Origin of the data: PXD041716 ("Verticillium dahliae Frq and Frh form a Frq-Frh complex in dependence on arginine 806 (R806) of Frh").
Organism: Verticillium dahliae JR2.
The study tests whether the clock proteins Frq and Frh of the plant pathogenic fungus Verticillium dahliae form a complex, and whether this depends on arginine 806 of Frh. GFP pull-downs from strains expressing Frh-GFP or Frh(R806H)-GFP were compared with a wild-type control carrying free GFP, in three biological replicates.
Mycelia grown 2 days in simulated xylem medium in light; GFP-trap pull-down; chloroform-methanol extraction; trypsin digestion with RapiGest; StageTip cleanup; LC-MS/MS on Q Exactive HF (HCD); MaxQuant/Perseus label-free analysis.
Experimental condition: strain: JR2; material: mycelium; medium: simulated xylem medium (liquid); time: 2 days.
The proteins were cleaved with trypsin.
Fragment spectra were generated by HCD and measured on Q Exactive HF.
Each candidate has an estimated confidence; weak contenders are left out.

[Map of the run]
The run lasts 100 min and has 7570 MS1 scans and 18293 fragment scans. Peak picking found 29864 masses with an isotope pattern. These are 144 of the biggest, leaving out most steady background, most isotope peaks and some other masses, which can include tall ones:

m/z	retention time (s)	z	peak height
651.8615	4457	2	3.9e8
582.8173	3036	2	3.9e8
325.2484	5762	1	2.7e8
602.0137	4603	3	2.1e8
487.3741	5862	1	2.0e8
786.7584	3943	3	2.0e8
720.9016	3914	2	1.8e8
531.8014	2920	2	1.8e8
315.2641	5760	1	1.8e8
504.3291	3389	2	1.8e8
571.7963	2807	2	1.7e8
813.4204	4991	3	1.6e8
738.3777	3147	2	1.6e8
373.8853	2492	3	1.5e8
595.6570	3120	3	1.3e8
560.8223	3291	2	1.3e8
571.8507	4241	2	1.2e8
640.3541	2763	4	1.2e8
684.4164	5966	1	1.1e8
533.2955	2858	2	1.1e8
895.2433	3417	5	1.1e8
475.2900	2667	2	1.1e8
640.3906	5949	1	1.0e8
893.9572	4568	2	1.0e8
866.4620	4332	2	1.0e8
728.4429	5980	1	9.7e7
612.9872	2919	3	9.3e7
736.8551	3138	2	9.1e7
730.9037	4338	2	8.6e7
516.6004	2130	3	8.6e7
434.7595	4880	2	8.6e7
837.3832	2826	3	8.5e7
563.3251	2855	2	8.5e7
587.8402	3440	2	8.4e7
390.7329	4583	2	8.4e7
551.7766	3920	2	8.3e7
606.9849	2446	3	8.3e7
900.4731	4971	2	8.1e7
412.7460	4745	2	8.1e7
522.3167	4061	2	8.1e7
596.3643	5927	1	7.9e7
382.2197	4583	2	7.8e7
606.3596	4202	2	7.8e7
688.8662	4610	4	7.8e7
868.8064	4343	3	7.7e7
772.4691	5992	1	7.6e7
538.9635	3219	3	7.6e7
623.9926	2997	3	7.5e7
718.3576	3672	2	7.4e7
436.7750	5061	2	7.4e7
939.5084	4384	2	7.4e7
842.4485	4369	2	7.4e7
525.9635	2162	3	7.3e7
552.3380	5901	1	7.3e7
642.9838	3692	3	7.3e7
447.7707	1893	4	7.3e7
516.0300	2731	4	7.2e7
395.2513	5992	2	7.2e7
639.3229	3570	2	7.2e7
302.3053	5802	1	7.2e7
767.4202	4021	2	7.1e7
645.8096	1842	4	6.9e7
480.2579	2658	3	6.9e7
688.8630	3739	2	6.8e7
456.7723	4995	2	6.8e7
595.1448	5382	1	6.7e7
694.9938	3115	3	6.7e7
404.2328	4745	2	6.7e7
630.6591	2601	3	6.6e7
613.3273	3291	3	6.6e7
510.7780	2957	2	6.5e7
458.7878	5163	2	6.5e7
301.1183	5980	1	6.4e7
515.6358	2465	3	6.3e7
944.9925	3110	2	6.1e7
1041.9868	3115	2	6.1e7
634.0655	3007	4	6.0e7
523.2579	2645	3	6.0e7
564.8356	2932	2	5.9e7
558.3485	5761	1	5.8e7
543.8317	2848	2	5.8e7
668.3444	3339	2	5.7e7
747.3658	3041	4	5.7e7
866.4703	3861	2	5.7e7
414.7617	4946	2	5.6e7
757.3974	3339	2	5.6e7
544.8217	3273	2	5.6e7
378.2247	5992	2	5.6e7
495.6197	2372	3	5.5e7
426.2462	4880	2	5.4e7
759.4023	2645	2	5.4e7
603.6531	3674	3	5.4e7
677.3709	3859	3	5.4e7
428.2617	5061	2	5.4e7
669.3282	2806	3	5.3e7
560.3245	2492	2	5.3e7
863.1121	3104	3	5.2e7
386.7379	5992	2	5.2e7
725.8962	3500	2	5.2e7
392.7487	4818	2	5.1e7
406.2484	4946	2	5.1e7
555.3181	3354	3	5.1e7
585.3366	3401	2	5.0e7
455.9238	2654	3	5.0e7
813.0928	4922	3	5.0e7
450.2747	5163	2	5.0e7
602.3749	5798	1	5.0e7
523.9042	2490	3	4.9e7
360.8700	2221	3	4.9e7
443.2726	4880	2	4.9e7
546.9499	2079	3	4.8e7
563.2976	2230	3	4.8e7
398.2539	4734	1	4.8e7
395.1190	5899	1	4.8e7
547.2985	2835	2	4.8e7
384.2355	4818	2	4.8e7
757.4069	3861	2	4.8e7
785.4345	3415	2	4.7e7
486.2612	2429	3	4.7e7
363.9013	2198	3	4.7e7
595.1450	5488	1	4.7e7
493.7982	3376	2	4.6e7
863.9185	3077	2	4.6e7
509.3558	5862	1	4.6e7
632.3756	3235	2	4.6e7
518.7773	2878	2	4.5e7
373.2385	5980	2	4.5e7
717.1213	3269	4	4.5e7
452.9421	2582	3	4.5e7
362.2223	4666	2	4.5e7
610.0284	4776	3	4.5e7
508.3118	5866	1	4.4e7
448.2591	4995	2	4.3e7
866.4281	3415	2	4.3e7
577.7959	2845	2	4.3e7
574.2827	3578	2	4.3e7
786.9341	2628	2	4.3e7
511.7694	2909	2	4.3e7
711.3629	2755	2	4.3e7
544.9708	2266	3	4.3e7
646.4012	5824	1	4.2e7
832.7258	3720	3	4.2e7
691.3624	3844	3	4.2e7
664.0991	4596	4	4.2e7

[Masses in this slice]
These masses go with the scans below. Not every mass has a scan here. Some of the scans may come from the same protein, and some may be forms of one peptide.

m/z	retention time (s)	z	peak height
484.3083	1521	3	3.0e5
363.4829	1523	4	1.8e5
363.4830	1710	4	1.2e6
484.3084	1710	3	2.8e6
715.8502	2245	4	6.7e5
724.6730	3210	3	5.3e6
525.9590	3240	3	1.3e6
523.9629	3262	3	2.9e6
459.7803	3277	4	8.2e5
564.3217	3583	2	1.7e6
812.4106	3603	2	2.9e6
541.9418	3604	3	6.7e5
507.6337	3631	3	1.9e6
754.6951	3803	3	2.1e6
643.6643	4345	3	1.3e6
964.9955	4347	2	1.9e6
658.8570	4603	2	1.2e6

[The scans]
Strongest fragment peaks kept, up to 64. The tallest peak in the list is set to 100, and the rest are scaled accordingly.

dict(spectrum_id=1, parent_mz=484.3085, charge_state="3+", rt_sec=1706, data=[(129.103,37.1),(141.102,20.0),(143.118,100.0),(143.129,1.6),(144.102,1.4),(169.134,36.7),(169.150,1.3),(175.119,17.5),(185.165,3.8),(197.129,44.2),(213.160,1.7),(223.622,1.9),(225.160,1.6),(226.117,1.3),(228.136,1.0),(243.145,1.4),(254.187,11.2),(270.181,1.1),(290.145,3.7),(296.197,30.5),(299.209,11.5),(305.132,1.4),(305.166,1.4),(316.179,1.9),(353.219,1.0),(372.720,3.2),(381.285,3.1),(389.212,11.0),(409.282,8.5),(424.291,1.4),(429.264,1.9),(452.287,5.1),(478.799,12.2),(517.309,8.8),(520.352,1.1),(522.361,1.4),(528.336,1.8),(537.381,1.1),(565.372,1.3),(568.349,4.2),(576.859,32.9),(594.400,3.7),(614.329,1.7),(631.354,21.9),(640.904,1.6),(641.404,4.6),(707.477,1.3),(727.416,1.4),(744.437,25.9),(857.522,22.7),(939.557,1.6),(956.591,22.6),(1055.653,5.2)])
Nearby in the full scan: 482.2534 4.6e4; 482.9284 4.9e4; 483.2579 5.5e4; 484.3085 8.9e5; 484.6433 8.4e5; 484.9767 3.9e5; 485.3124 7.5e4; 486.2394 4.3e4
What each peak is:
mz,ion
175.12,y1
290.15,y2
389.21,y3
517.31,y4
631.35,y5
316.18,y5++
744.44,y6
372.72,y6++
857.52,y7
429.26,y7++
956.59,y8
478.80,y8++
1055.65,y9
528.34,y9++
576.86,y10++
640.90,y11++
299.21,b2
594.40,b5
707.48,b6
614.33,y5-NH3
727.42,y6-NH3
939.56,y8-NH3
568.35,y10-NH3++
141.10,b2-H2O++
143.12,a1
169.13,int PV-CO
185.17,int VI-CO
197.13,int PV
213.16,int VI
228.14,int IN
243.15,int NK
296.20,int PVV
409.28,int PVVI
424.29,int KPVV
First choice: (+57.02)-IKPVVIINKVDR (85%)
From: Elongation factor 2 (BJF96_g2398, A0A2J8CTE7)

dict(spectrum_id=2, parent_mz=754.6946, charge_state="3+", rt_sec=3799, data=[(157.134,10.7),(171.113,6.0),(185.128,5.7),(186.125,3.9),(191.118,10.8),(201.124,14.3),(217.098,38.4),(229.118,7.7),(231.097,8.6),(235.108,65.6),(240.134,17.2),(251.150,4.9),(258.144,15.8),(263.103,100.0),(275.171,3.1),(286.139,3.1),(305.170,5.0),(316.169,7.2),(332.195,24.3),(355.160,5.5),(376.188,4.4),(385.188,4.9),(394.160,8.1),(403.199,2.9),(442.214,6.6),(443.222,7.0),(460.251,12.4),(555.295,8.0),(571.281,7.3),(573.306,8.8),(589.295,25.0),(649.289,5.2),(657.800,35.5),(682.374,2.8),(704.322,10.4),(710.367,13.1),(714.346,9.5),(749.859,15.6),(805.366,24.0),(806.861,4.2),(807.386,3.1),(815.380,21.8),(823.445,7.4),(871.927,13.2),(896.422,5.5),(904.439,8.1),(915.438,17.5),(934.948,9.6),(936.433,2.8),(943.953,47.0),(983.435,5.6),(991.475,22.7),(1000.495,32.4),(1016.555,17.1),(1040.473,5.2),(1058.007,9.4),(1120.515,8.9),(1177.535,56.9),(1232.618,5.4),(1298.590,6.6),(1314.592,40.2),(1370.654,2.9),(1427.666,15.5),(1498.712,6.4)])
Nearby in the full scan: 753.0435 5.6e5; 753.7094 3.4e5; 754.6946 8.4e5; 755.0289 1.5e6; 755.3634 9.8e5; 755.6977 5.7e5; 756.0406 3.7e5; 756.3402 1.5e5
What each peak is:
mz,ion
275.17,y2
332.20,y3
460.25,y4
589.30,y5
704.32,y6
805.37,y7
904.44,y8
991.48,y9
1120.52,y10
1177.54,y11
1314.59,y12
657.80,y12++
1427.67,y13
714.35,y13++
1498.71,y14
749.86,y14++
815.38,y15++
871.93,y16++
915.44,y17++
943.95,y18++
1000.50,y19++
1058.01,y20++
263.10,b2
376.19,b3
258.14,y2-NH3
443.22,y4-NH3
571.28,y5-H2O
649.29,y12-NH3++
806.86,y15-NH3++
934.95,y18-H2O++
235.11,a2
157.13,int AL-CO
171.11,int LG
185.13,int AL
201.12,int SL
229.12,int DL
251.15,int LH
286.14,int DLG
316.17,int LMA
403.20,int SLMA
First choice: FDLGSLMALHGESVTDEQGQK (99%)
From: Small ribosomal subunit protein eS1 (RPS1, A0A2J8EEL9)

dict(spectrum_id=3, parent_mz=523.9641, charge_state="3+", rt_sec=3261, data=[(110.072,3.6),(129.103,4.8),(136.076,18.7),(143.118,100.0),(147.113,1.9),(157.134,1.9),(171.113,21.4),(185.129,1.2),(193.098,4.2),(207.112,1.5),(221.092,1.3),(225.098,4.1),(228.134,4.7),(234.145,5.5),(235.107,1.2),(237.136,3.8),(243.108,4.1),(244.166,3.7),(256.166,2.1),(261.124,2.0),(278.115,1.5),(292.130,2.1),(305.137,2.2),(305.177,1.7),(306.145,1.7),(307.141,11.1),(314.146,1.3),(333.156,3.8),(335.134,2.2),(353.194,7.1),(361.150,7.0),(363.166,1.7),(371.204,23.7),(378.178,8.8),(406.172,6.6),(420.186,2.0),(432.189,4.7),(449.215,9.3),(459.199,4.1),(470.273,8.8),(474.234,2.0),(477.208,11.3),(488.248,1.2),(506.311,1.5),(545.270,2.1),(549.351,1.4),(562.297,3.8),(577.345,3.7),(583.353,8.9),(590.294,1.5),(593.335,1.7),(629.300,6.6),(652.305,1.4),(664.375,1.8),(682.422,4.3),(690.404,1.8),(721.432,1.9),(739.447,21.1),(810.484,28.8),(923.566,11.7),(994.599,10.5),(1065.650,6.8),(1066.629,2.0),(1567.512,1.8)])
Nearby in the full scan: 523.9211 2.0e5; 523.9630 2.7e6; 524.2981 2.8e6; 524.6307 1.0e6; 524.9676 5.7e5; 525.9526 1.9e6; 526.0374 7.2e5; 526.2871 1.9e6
What each peak is:
mz,ion
147.11,y1
234.15,y2
371.20,y3
470.27,y4
583.35,y5
682.42,y6
739.45,y7
810.48,y8
923.57,y9
994.60,y10
1065.65,y11
171.11,b2
228.13,b3
129.10,y1-H2O
353.19,y3-H2O
721.43,y7-H2O
629.30,b8-H2O
143.12,a2
157.13,int AI-CO
185.13,int AI
193.10,int GY-CO
207.11,int YA-CO
221.09,int GY
225.10,int HS
235.11,int YA
237.14,int VH
256.17,int AAI
278.12,int GGY
292.13,int GYA
306.15,int YAA
335.13,int GGGY
363.17,int GYAA
110.07,H immonium
136.08,Y immonium
First choice: GLGGGYAAIAGVLVHSK (99%)
From: Aminotransferase (BJF96_g9728, A0AA44W8Z7)

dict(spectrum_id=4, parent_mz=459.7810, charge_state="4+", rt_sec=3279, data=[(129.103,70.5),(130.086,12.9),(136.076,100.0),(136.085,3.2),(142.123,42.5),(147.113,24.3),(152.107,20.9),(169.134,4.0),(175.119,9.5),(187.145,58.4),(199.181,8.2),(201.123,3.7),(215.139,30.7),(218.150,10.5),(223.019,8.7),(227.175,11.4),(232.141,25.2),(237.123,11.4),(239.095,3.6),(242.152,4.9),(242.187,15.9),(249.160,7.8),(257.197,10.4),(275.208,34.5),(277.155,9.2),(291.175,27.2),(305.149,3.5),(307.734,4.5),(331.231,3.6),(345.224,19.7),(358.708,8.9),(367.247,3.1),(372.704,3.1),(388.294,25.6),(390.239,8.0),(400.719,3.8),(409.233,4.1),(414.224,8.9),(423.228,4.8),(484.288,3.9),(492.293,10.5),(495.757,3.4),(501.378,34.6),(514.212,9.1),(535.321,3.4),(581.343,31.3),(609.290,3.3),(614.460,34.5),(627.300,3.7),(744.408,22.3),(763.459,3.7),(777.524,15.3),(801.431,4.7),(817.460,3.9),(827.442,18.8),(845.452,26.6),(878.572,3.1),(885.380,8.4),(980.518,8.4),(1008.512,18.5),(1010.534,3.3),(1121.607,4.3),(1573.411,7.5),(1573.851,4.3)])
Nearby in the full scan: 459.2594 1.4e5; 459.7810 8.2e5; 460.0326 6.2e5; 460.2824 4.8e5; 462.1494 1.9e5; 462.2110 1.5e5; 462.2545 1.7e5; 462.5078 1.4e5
What each peak is:
mz,ion
147.11,y1
275.21,y2
388.29,y3
501.38,y4
614.46,y5
307.73,y5++
777.52,y6
878.57,y7
215.14,b2
129.10,y1-H2O
130.09,y1-NH3
257.20,y2-H2O
187.15,a2
367.25,int PLR
390.24,int YLL
484.29,int LRVD
581.34,int PLRVD
744.41,int PLRVDY
136.08,Y immonium
First choice: LTPLRVDYTYLLIKK (99%)
From: DNA-directed RNA polymerases I, II, and III subunit RPABC3 (BJF96_g8590, A0A2J8D0V0)

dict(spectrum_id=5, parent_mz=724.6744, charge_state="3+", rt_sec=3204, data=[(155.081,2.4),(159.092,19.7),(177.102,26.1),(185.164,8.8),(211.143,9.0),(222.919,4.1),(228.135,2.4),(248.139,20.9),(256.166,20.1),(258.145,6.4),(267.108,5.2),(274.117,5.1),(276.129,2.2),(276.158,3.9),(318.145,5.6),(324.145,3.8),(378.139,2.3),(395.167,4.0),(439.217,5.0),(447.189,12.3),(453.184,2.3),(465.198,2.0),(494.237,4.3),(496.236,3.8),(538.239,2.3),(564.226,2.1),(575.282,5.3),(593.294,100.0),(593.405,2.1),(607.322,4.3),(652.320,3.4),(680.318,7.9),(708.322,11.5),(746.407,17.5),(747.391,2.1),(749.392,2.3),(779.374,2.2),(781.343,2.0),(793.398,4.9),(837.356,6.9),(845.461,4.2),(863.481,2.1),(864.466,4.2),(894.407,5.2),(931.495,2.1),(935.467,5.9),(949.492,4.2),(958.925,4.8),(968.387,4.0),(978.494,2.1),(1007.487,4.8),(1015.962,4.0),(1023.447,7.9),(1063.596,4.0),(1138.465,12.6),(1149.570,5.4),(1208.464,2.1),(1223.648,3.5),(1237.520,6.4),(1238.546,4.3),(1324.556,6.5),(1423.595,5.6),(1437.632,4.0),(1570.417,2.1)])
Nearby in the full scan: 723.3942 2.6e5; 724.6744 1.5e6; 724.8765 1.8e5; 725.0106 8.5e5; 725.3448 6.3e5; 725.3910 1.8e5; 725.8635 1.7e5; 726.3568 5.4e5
What each peak is:
mz,ion
276.16,y2
439.22,y3
496.24,y4
593.29,y5
708.32,y6
837.36,y7
1023.45,y8
1138.47,y9
1237.52,y10
1423.60,y11
958.93,y15++
256.17,b3
749.39,b7
935.47,b8
1149.57,b10
575.28,b10++
258.15,y2-H2O
781.34,b13-H2O++
155.08,int PG
228.14,int VQ
267.11,int EH
318.15,int PGY
324.15,int HW
395.17,int QEH
447.19,int PGYE
453.18,int EHW
494.24,int VQEH
538.24,int HWVD
159.09,W immonium
First choice: AALVQEHWVDWEDPGYEK (99%)
From: Tryptophan synthase beta chain-like PALP domain-containing protein (BJF96_g9635, A0AA44WA04)

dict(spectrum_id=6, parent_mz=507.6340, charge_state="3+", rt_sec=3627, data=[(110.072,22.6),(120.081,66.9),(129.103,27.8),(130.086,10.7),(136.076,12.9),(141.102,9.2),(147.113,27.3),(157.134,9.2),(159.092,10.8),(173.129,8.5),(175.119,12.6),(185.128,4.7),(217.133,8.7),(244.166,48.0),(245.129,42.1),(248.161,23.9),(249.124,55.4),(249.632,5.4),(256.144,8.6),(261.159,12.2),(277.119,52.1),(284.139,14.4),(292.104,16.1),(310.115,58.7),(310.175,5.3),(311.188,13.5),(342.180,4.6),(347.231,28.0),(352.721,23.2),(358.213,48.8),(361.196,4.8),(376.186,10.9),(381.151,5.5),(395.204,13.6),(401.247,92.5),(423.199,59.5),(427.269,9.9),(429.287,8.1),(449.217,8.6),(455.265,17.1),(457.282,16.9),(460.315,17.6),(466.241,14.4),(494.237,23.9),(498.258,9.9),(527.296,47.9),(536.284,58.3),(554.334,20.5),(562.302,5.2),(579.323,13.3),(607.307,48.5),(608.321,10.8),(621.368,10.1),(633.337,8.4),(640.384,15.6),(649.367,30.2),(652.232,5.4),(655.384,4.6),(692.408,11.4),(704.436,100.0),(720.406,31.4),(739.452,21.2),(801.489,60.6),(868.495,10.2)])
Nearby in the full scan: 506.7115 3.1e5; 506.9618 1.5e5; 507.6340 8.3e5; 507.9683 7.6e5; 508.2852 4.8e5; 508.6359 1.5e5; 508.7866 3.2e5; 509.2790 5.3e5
What each peak is:
mz,ion
147.11,y1
248.16,y2
347.23,y3
460.32,y4
704.44,y6
352.72,y6++
801.49,y7
401.25,y7++
310.12,b3
423.20,b4
536.28,b5
649.37,b6
720.41,b7
129.10,y1-H2O
130.09,y1-NH3
292.10,b3-H2O
395.20,a4
692.41,a7
157.13,int IA-CO
185.13,int IA
217.13,int PF-CO
245.13,int PF
261.16,int FI
342.18,int PPF
358.21,int PFI
455.27,int PPFI
457.28,int PFIV
554.33,int PPFIV
655.38,int PPFIVT
110.07,H immonium
120.08,F immonium
First choice: GDHILIAPPFIVTK (99%)
From: Aminotransferase (BJF96_g9728, A0AA44W8Z7)

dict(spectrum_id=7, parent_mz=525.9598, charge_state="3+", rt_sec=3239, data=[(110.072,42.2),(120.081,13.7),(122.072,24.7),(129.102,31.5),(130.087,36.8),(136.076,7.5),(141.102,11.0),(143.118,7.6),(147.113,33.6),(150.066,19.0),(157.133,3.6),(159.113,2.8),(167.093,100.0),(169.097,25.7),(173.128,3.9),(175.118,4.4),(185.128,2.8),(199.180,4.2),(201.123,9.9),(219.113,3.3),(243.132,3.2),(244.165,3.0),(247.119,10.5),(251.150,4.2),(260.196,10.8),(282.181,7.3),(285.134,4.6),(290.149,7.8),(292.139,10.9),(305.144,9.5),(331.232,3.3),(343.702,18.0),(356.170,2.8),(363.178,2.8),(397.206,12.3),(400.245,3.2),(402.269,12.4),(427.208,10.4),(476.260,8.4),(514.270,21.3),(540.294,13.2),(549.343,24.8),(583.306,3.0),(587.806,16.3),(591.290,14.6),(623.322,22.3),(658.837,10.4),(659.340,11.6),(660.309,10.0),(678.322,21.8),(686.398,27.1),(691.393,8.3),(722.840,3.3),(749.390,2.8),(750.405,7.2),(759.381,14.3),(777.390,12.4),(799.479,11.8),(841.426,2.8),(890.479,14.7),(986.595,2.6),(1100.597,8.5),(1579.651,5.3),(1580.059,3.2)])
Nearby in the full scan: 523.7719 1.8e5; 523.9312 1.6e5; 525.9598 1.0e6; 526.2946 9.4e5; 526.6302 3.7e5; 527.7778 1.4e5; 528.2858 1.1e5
What each peak is:
mz,ion
147.11,y1
260.20,y2
331.23,y3
402.27,y4
549.34,y5
686.40,y6
343.70,y6++
799.48,y7
400.25,y7++
1100.60,y10
691.39,y13++
292.14,b2
363.18,b3
476.26,b4
591.29,b5
678.32,b6
777.39,b7
890.48,b8
514.27,b9++
587.81,b10++
623.32,b11++
658.84,b12++
129.10,y1-H2O
130.09,y1-NH3
660.31,b6-H2O
759.38,b7-H2O
167.09,a1
749.39,a7
141.10,int PA-CO
157.13,int AI-CO
169.10,int PA
185.13,int AI
219.11,int FA
251.15,int IH
282.18,int PAI
285.13,int HF
290.15,int FAA
356.17,int HFA
397.21,int PAID
427.21,int HFAA
583.31,int PAIDSV
110.07,H immonium
120.08,F immonium
659.34,b12++ M+1
First choice: (+57.02)-HPAIDSVIHFAALK (55%); alternatively H(+57.02)PAIDSVIHFAALK (35%)
The peaks do not settle the modification site.
From: UDP-glucose 4-epimerase (BJF96_g8849, A0A2J8E370)

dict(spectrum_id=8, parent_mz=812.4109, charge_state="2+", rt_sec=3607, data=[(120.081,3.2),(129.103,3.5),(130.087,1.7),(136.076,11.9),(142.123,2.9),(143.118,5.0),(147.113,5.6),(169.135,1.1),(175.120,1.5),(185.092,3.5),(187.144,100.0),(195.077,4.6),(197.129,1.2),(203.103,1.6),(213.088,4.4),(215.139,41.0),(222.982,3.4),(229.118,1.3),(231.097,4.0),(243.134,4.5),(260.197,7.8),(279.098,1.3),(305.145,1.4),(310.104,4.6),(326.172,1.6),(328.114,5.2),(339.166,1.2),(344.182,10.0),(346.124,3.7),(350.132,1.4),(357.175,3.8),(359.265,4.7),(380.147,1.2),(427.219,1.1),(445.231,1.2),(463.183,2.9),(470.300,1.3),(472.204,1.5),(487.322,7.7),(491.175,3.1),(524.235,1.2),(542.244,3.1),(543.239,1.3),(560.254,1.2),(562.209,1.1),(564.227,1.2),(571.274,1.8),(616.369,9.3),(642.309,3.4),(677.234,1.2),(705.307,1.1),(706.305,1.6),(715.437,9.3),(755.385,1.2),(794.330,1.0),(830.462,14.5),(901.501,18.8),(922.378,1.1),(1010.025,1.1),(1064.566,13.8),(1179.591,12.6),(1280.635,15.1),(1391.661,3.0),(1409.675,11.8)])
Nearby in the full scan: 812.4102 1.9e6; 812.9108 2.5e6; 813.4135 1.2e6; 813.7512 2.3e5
What each peak is:
mz,ion
147.11,y1
260.20,y2
359.27,y3
487.32,y4
616.37,y5
715.44,y6
830.46,y7
901.50,y8
1064.57,y9
1179.59,y10
1280.64,y11
1409.68,y12
215.14,b2
344.18,b3
445.23,b4
560.25,b5
129.10,y1-H2O
130.09,y1-NH3
470.30,y4-NH3
1391.66,y12-H2O
197.13,b2-H2O
326.17,b3-H2O
427.22,b4-H2O
542.24,b5-H2O
705.31,b6-H2O
187.14,a2
203.10,int ET-CO
213.09,int ET-H2O
229.12,int VE
231.10,int ET
243.13,int LE
279.10,int DY
328.11,int ETD-H2O
339.17,int VEQ-H2O
346.12,int ETD
350.13,int DYA
357.18,int VEQ
380.15,int TDY
472.20,int DVEQ
136.08,Y immonium
First choice: TLETDYADVEQVLK (99%)
From: HPt domain-containing protein (BJF96_g307, A0A2J8F8H0)

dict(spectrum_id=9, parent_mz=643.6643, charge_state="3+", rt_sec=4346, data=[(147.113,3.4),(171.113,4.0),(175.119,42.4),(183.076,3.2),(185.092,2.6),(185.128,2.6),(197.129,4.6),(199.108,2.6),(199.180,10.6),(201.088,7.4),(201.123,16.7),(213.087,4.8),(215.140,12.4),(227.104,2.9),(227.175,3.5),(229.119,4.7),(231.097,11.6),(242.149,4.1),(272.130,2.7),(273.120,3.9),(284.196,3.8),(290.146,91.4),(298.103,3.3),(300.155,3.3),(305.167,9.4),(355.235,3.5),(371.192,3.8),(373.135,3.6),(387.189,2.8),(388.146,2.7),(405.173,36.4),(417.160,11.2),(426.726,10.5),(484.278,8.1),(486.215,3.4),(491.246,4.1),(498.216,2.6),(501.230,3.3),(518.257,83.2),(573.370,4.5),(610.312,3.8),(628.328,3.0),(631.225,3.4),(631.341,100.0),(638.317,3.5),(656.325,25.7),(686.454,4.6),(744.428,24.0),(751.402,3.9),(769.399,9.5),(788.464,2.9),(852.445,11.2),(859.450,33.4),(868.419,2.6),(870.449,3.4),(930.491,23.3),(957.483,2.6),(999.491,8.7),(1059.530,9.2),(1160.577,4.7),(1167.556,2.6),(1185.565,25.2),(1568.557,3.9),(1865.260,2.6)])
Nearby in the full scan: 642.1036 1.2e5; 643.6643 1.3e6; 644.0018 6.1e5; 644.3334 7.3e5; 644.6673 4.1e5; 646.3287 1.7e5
What each peak is:
mz,ion
175.12,y1
290.15,y2
405.17,y3
518.26,y4
631.34,y5
744.43,y6
859.45,y7
930.49,y8
1059.53,y9
1160.58,y10
171.11,b2
284.20,b3
355.24,b4
484.28,b5
656.33,b7
870.45,b9
999.49,b10
1185.57,b12
273.12,y2-NH3
388.15,y3-NH3
501.23,y4-NH3
628.33,y11-H2O++
638.32,b7-H2O
751.40,b8-H2O
852.45,b9-H2O
1167.56,b12-H2O
183.08,int AE-H2O
185.13,int LA
197.13,int IT-H2O
199.18,int II-CO
201.09,int AE
201.12,int DI-CO
213.09,int TE-H2O
215.14,int IT
227.18,int II
229.12,int DI
231.10,int TE
242.15,int GLA
300.16,int ADI
371.19,int GLAE
373.14,int AEGD
387.19,int GDIT
417.16,int TEAD
First choice: IGLAEGDITEADIILDDR (99%)
From: Tryptophan synthase beta chain-like PALP domain-containing protein (BJF96_g9635, A0AA44WA04)

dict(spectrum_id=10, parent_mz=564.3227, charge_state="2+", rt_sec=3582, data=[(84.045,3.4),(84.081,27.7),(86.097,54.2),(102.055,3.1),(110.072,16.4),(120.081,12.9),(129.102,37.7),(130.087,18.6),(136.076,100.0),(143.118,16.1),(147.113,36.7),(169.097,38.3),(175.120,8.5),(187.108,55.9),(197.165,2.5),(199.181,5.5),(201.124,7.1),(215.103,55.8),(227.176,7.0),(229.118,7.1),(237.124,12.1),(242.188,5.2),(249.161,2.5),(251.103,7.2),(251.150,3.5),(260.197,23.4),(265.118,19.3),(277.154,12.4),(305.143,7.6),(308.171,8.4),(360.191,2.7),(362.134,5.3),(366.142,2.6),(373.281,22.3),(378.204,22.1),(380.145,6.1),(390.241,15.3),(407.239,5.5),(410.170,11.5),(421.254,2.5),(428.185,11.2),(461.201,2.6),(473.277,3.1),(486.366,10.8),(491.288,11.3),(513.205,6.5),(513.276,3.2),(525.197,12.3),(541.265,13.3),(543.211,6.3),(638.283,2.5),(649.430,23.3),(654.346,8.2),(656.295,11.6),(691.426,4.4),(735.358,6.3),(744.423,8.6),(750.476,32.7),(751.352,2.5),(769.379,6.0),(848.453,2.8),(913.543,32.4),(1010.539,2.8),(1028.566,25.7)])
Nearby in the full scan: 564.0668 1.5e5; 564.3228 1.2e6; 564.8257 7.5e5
What each peak is:
mz,ion
147.11,y1
260.20,y2
373.28,y3
486.37,y4
649.43,y5
750.48,y6
913.54,y7
1028.57,y8
215.10,b2
129.10,y1-H2O
130.09,y1-NH3
242.19,y2-H2O
461.20,b4-H2O
187.11,a2
199.18,int LL-CO
227.18,int LL
237.12,int YT-CO
249.16,int YL-CO
265.12,int YT
277.15,int YL
360.19,int TYL-H2O
362.13,int DYT-H2O
378.20,int TYL
380.15,int DYT
390.24,int YLL
410.17,int YTY-H2O
428.19,int YTY
491.29,int TYLL
541.27,int YTYL
543.21,int DYTY
84.08,K-NH3 immonium
86.10,L/I immonium
136.08,Y immonium
First choice: VDYTYLLIK (99%)
From: DNA-directed RNA polymerases I, II, and III subunit RPABC3 (BJF96_g8590, A0A2J8D0V0)

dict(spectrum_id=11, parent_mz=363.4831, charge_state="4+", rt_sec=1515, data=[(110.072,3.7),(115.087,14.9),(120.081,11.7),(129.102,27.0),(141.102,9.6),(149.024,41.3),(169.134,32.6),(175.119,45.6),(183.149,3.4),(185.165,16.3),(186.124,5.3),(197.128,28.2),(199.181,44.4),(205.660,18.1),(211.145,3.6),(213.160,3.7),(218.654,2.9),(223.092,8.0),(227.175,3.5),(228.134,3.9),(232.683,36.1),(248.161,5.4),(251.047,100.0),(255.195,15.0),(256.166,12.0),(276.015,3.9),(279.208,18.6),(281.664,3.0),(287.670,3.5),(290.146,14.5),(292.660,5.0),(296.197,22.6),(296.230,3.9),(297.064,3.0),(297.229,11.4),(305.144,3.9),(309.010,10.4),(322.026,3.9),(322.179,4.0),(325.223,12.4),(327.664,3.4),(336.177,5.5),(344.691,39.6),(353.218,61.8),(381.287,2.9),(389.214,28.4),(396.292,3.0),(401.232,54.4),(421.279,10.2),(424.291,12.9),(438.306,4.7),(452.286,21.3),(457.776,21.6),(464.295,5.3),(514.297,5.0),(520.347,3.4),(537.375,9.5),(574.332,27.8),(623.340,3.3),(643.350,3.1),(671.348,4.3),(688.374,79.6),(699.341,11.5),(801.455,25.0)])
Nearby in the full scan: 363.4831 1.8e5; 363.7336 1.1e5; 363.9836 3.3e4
Same neutral mass as scan 1, in a different charge state, but 3 min earlier. A modification may sit on another residue here, which would move the fragments between the two sites. Recurring here: scan 1's y1, y2 and y3.
What each peak is:
mz,ion
175.12,y1
290.15,y2
389.21,y3
574.33,y4
287.67,y4++
688.37,y5
344.69,y5++
801.46,y6
401.23,y6++
457.78,y7++
438.31,b4
537.38,b5
671.35,y5-NH3
336.18,y5-NH3++
421.28,b4-NH3
211.15,b4-NH3++
520.35,b5-NH3
296.20,int PVV
325.22,int KPV
424.29,int KPVV
First choice: IKPVVIINK(+57.02)VDR (90%)
From: Elongation factor 2 (BJF96_g2398, A0A2J8CTE7)

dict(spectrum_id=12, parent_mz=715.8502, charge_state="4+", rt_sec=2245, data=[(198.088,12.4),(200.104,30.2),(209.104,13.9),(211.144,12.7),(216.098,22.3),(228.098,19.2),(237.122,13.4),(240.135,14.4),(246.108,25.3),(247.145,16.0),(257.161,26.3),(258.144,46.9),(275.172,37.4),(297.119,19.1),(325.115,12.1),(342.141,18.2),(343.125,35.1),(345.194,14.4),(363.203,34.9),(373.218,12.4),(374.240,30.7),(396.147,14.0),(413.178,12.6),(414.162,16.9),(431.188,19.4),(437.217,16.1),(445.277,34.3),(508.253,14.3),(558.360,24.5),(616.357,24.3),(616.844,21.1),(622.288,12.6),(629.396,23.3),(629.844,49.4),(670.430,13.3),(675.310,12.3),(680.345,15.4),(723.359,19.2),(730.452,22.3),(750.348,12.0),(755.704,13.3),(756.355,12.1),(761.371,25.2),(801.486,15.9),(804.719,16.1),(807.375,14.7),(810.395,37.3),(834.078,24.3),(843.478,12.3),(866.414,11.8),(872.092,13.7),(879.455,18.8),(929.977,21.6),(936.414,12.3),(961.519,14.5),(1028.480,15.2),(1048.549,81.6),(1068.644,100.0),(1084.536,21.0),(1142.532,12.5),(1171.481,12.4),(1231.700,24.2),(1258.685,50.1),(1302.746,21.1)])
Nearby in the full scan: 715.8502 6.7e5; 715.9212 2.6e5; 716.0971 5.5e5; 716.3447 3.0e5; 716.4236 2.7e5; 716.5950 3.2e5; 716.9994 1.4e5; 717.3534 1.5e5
What each peak is:
mz,ion
275.17,y2
374.24,y3
445.28,y4
558.36,y5
629.40,y6
730.45,y7
801.49,y8
961.52,y9
1048.55,y10
1258.69,y12
629.84,y12++
879.46,y16++
929.98,y17++
1084.54,y20++
723.36,y20+++
761.37,y21+++
810.40,y22+++
834.08,y23+++
872.09,y24+++
246.11,b3
431.19,b5
257.16,y2-H2O
258.14,y2-NH3
228.10,b3-H2O
342.14,b4-H2O
343.13,b4-NH3
413.18,b5-H2O
414.16,b5-NH3
198.09,int TN-H2O
200.10,int QA
209.10,int AH
211.14,int PI
216.10,int TN
First choice: SGTNAFNN(+0.98)GHTYQAHPISC(+57.02)ATALAVQK picked at isotope +1 (45%); alternatively SGTNAFNNGHTYQAHPISC(+57.02)ATALAVQK picked at isotope +2 (45%)
The 1 Da shift has two readings: isotope or deamidation.
From: Aminotransferase (BJF96_g9728, A0AA44W8Z7)

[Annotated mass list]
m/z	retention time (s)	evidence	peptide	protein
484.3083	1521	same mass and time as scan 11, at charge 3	IKPVVIINK(+57.02)VDR	Elongation factor 2 (A0A2J8CTE7)
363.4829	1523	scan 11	IKPVVIINK(+57.02)VDR	Elongation factor 2 (A0A2J8CTE7)
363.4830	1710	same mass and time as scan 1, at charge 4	(+57.02)-IKPVVIINKVDR	Elongation factor 2 (A0A2J8CTE7)
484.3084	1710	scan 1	(+57.02)-IKPVVIINKVDR	Elongation factor 2 (A0A2J8CTE7)
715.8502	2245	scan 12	SGTNAFNN(+0.98)GHTYQAHPISC(+57.02)ATALAVQK picked at isotope +1 (uncertain)	Aminotransferase (A0AA44W8Z7)
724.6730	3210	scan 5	AALVQEHWVDWEDPGYEK	Tryptophan synthase beta chain-like PALP domain-containing protein (A0AA44WA04)
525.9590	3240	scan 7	(+57.02)-HPAIDSVIHFAALK (site uncertain)	UDP-glucose 4-epimerase (A0A2J8E370)
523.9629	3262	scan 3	GLGGGYAAIAGVLVHSK	Aminotransferase (A0AA44W8Z7)
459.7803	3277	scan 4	LTPLRVDYTYLLIKK	DNA-directed RNA polymerases I, II, and III subunit RPABC3 (A0A2J8D0V0)
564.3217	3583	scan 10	VDYTYLLIK	DNA-directed RNA polymerases I, II, and III subunit RPABC3 (A0A2J8D0V0)
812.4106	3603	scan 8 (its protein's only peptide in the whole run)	TLETDYADVEQVLK	HPt domain-containing protein (A0A2J8F8H0) (rests on one peptide)
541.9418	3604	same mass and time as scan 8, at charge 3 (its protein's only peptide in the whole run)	TLETDYADVEQVLK	HPt domain-containing protein (A0A2J8F8H0) (rests on one peptide)
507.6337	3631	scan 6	GDHILIAPPFIVTK	Aminotransferase (A0AA44W8Z7)
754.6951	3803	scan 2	FDLGSLMALHGESVTDEQGQK	RPS1
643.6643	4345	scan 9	IGLAEGDITEADIILDDR	Tryptophan synthase beta chain-like PALP domain-containing protein (A0AA44WA04)
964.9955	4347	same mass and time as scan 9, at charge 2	IGLAEGDITEADIILDDR	Tryptophan synthase beta chain-like PALP domain-containing protein (A0AA44WA04)
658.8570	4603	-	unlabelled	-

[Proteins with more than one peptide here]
- Scans 3, 6 and 12: 3 peptides of Aminotransferase (BJF96_g9728, A0AA44W8Z7). These scans cover residues 257-273, 280-306 and 395-408 of its 430 residues.
- Scans 4 and 10: 2 peptides of DNA-directed RNA polymerases I, II, and III subunit RPABC3 (BJF96_g8590, A0A2J8D0V0). These scans cover residues 138-152 of its 152 residues.
- Scans 5 and 9: 2 peptides of Tryptophan synthase beta chain-like PALP domain-containing protein (BJF96_g9635, A0AA44WA04). These scans cover residues 101-118 and 256-273 of its 345 residues.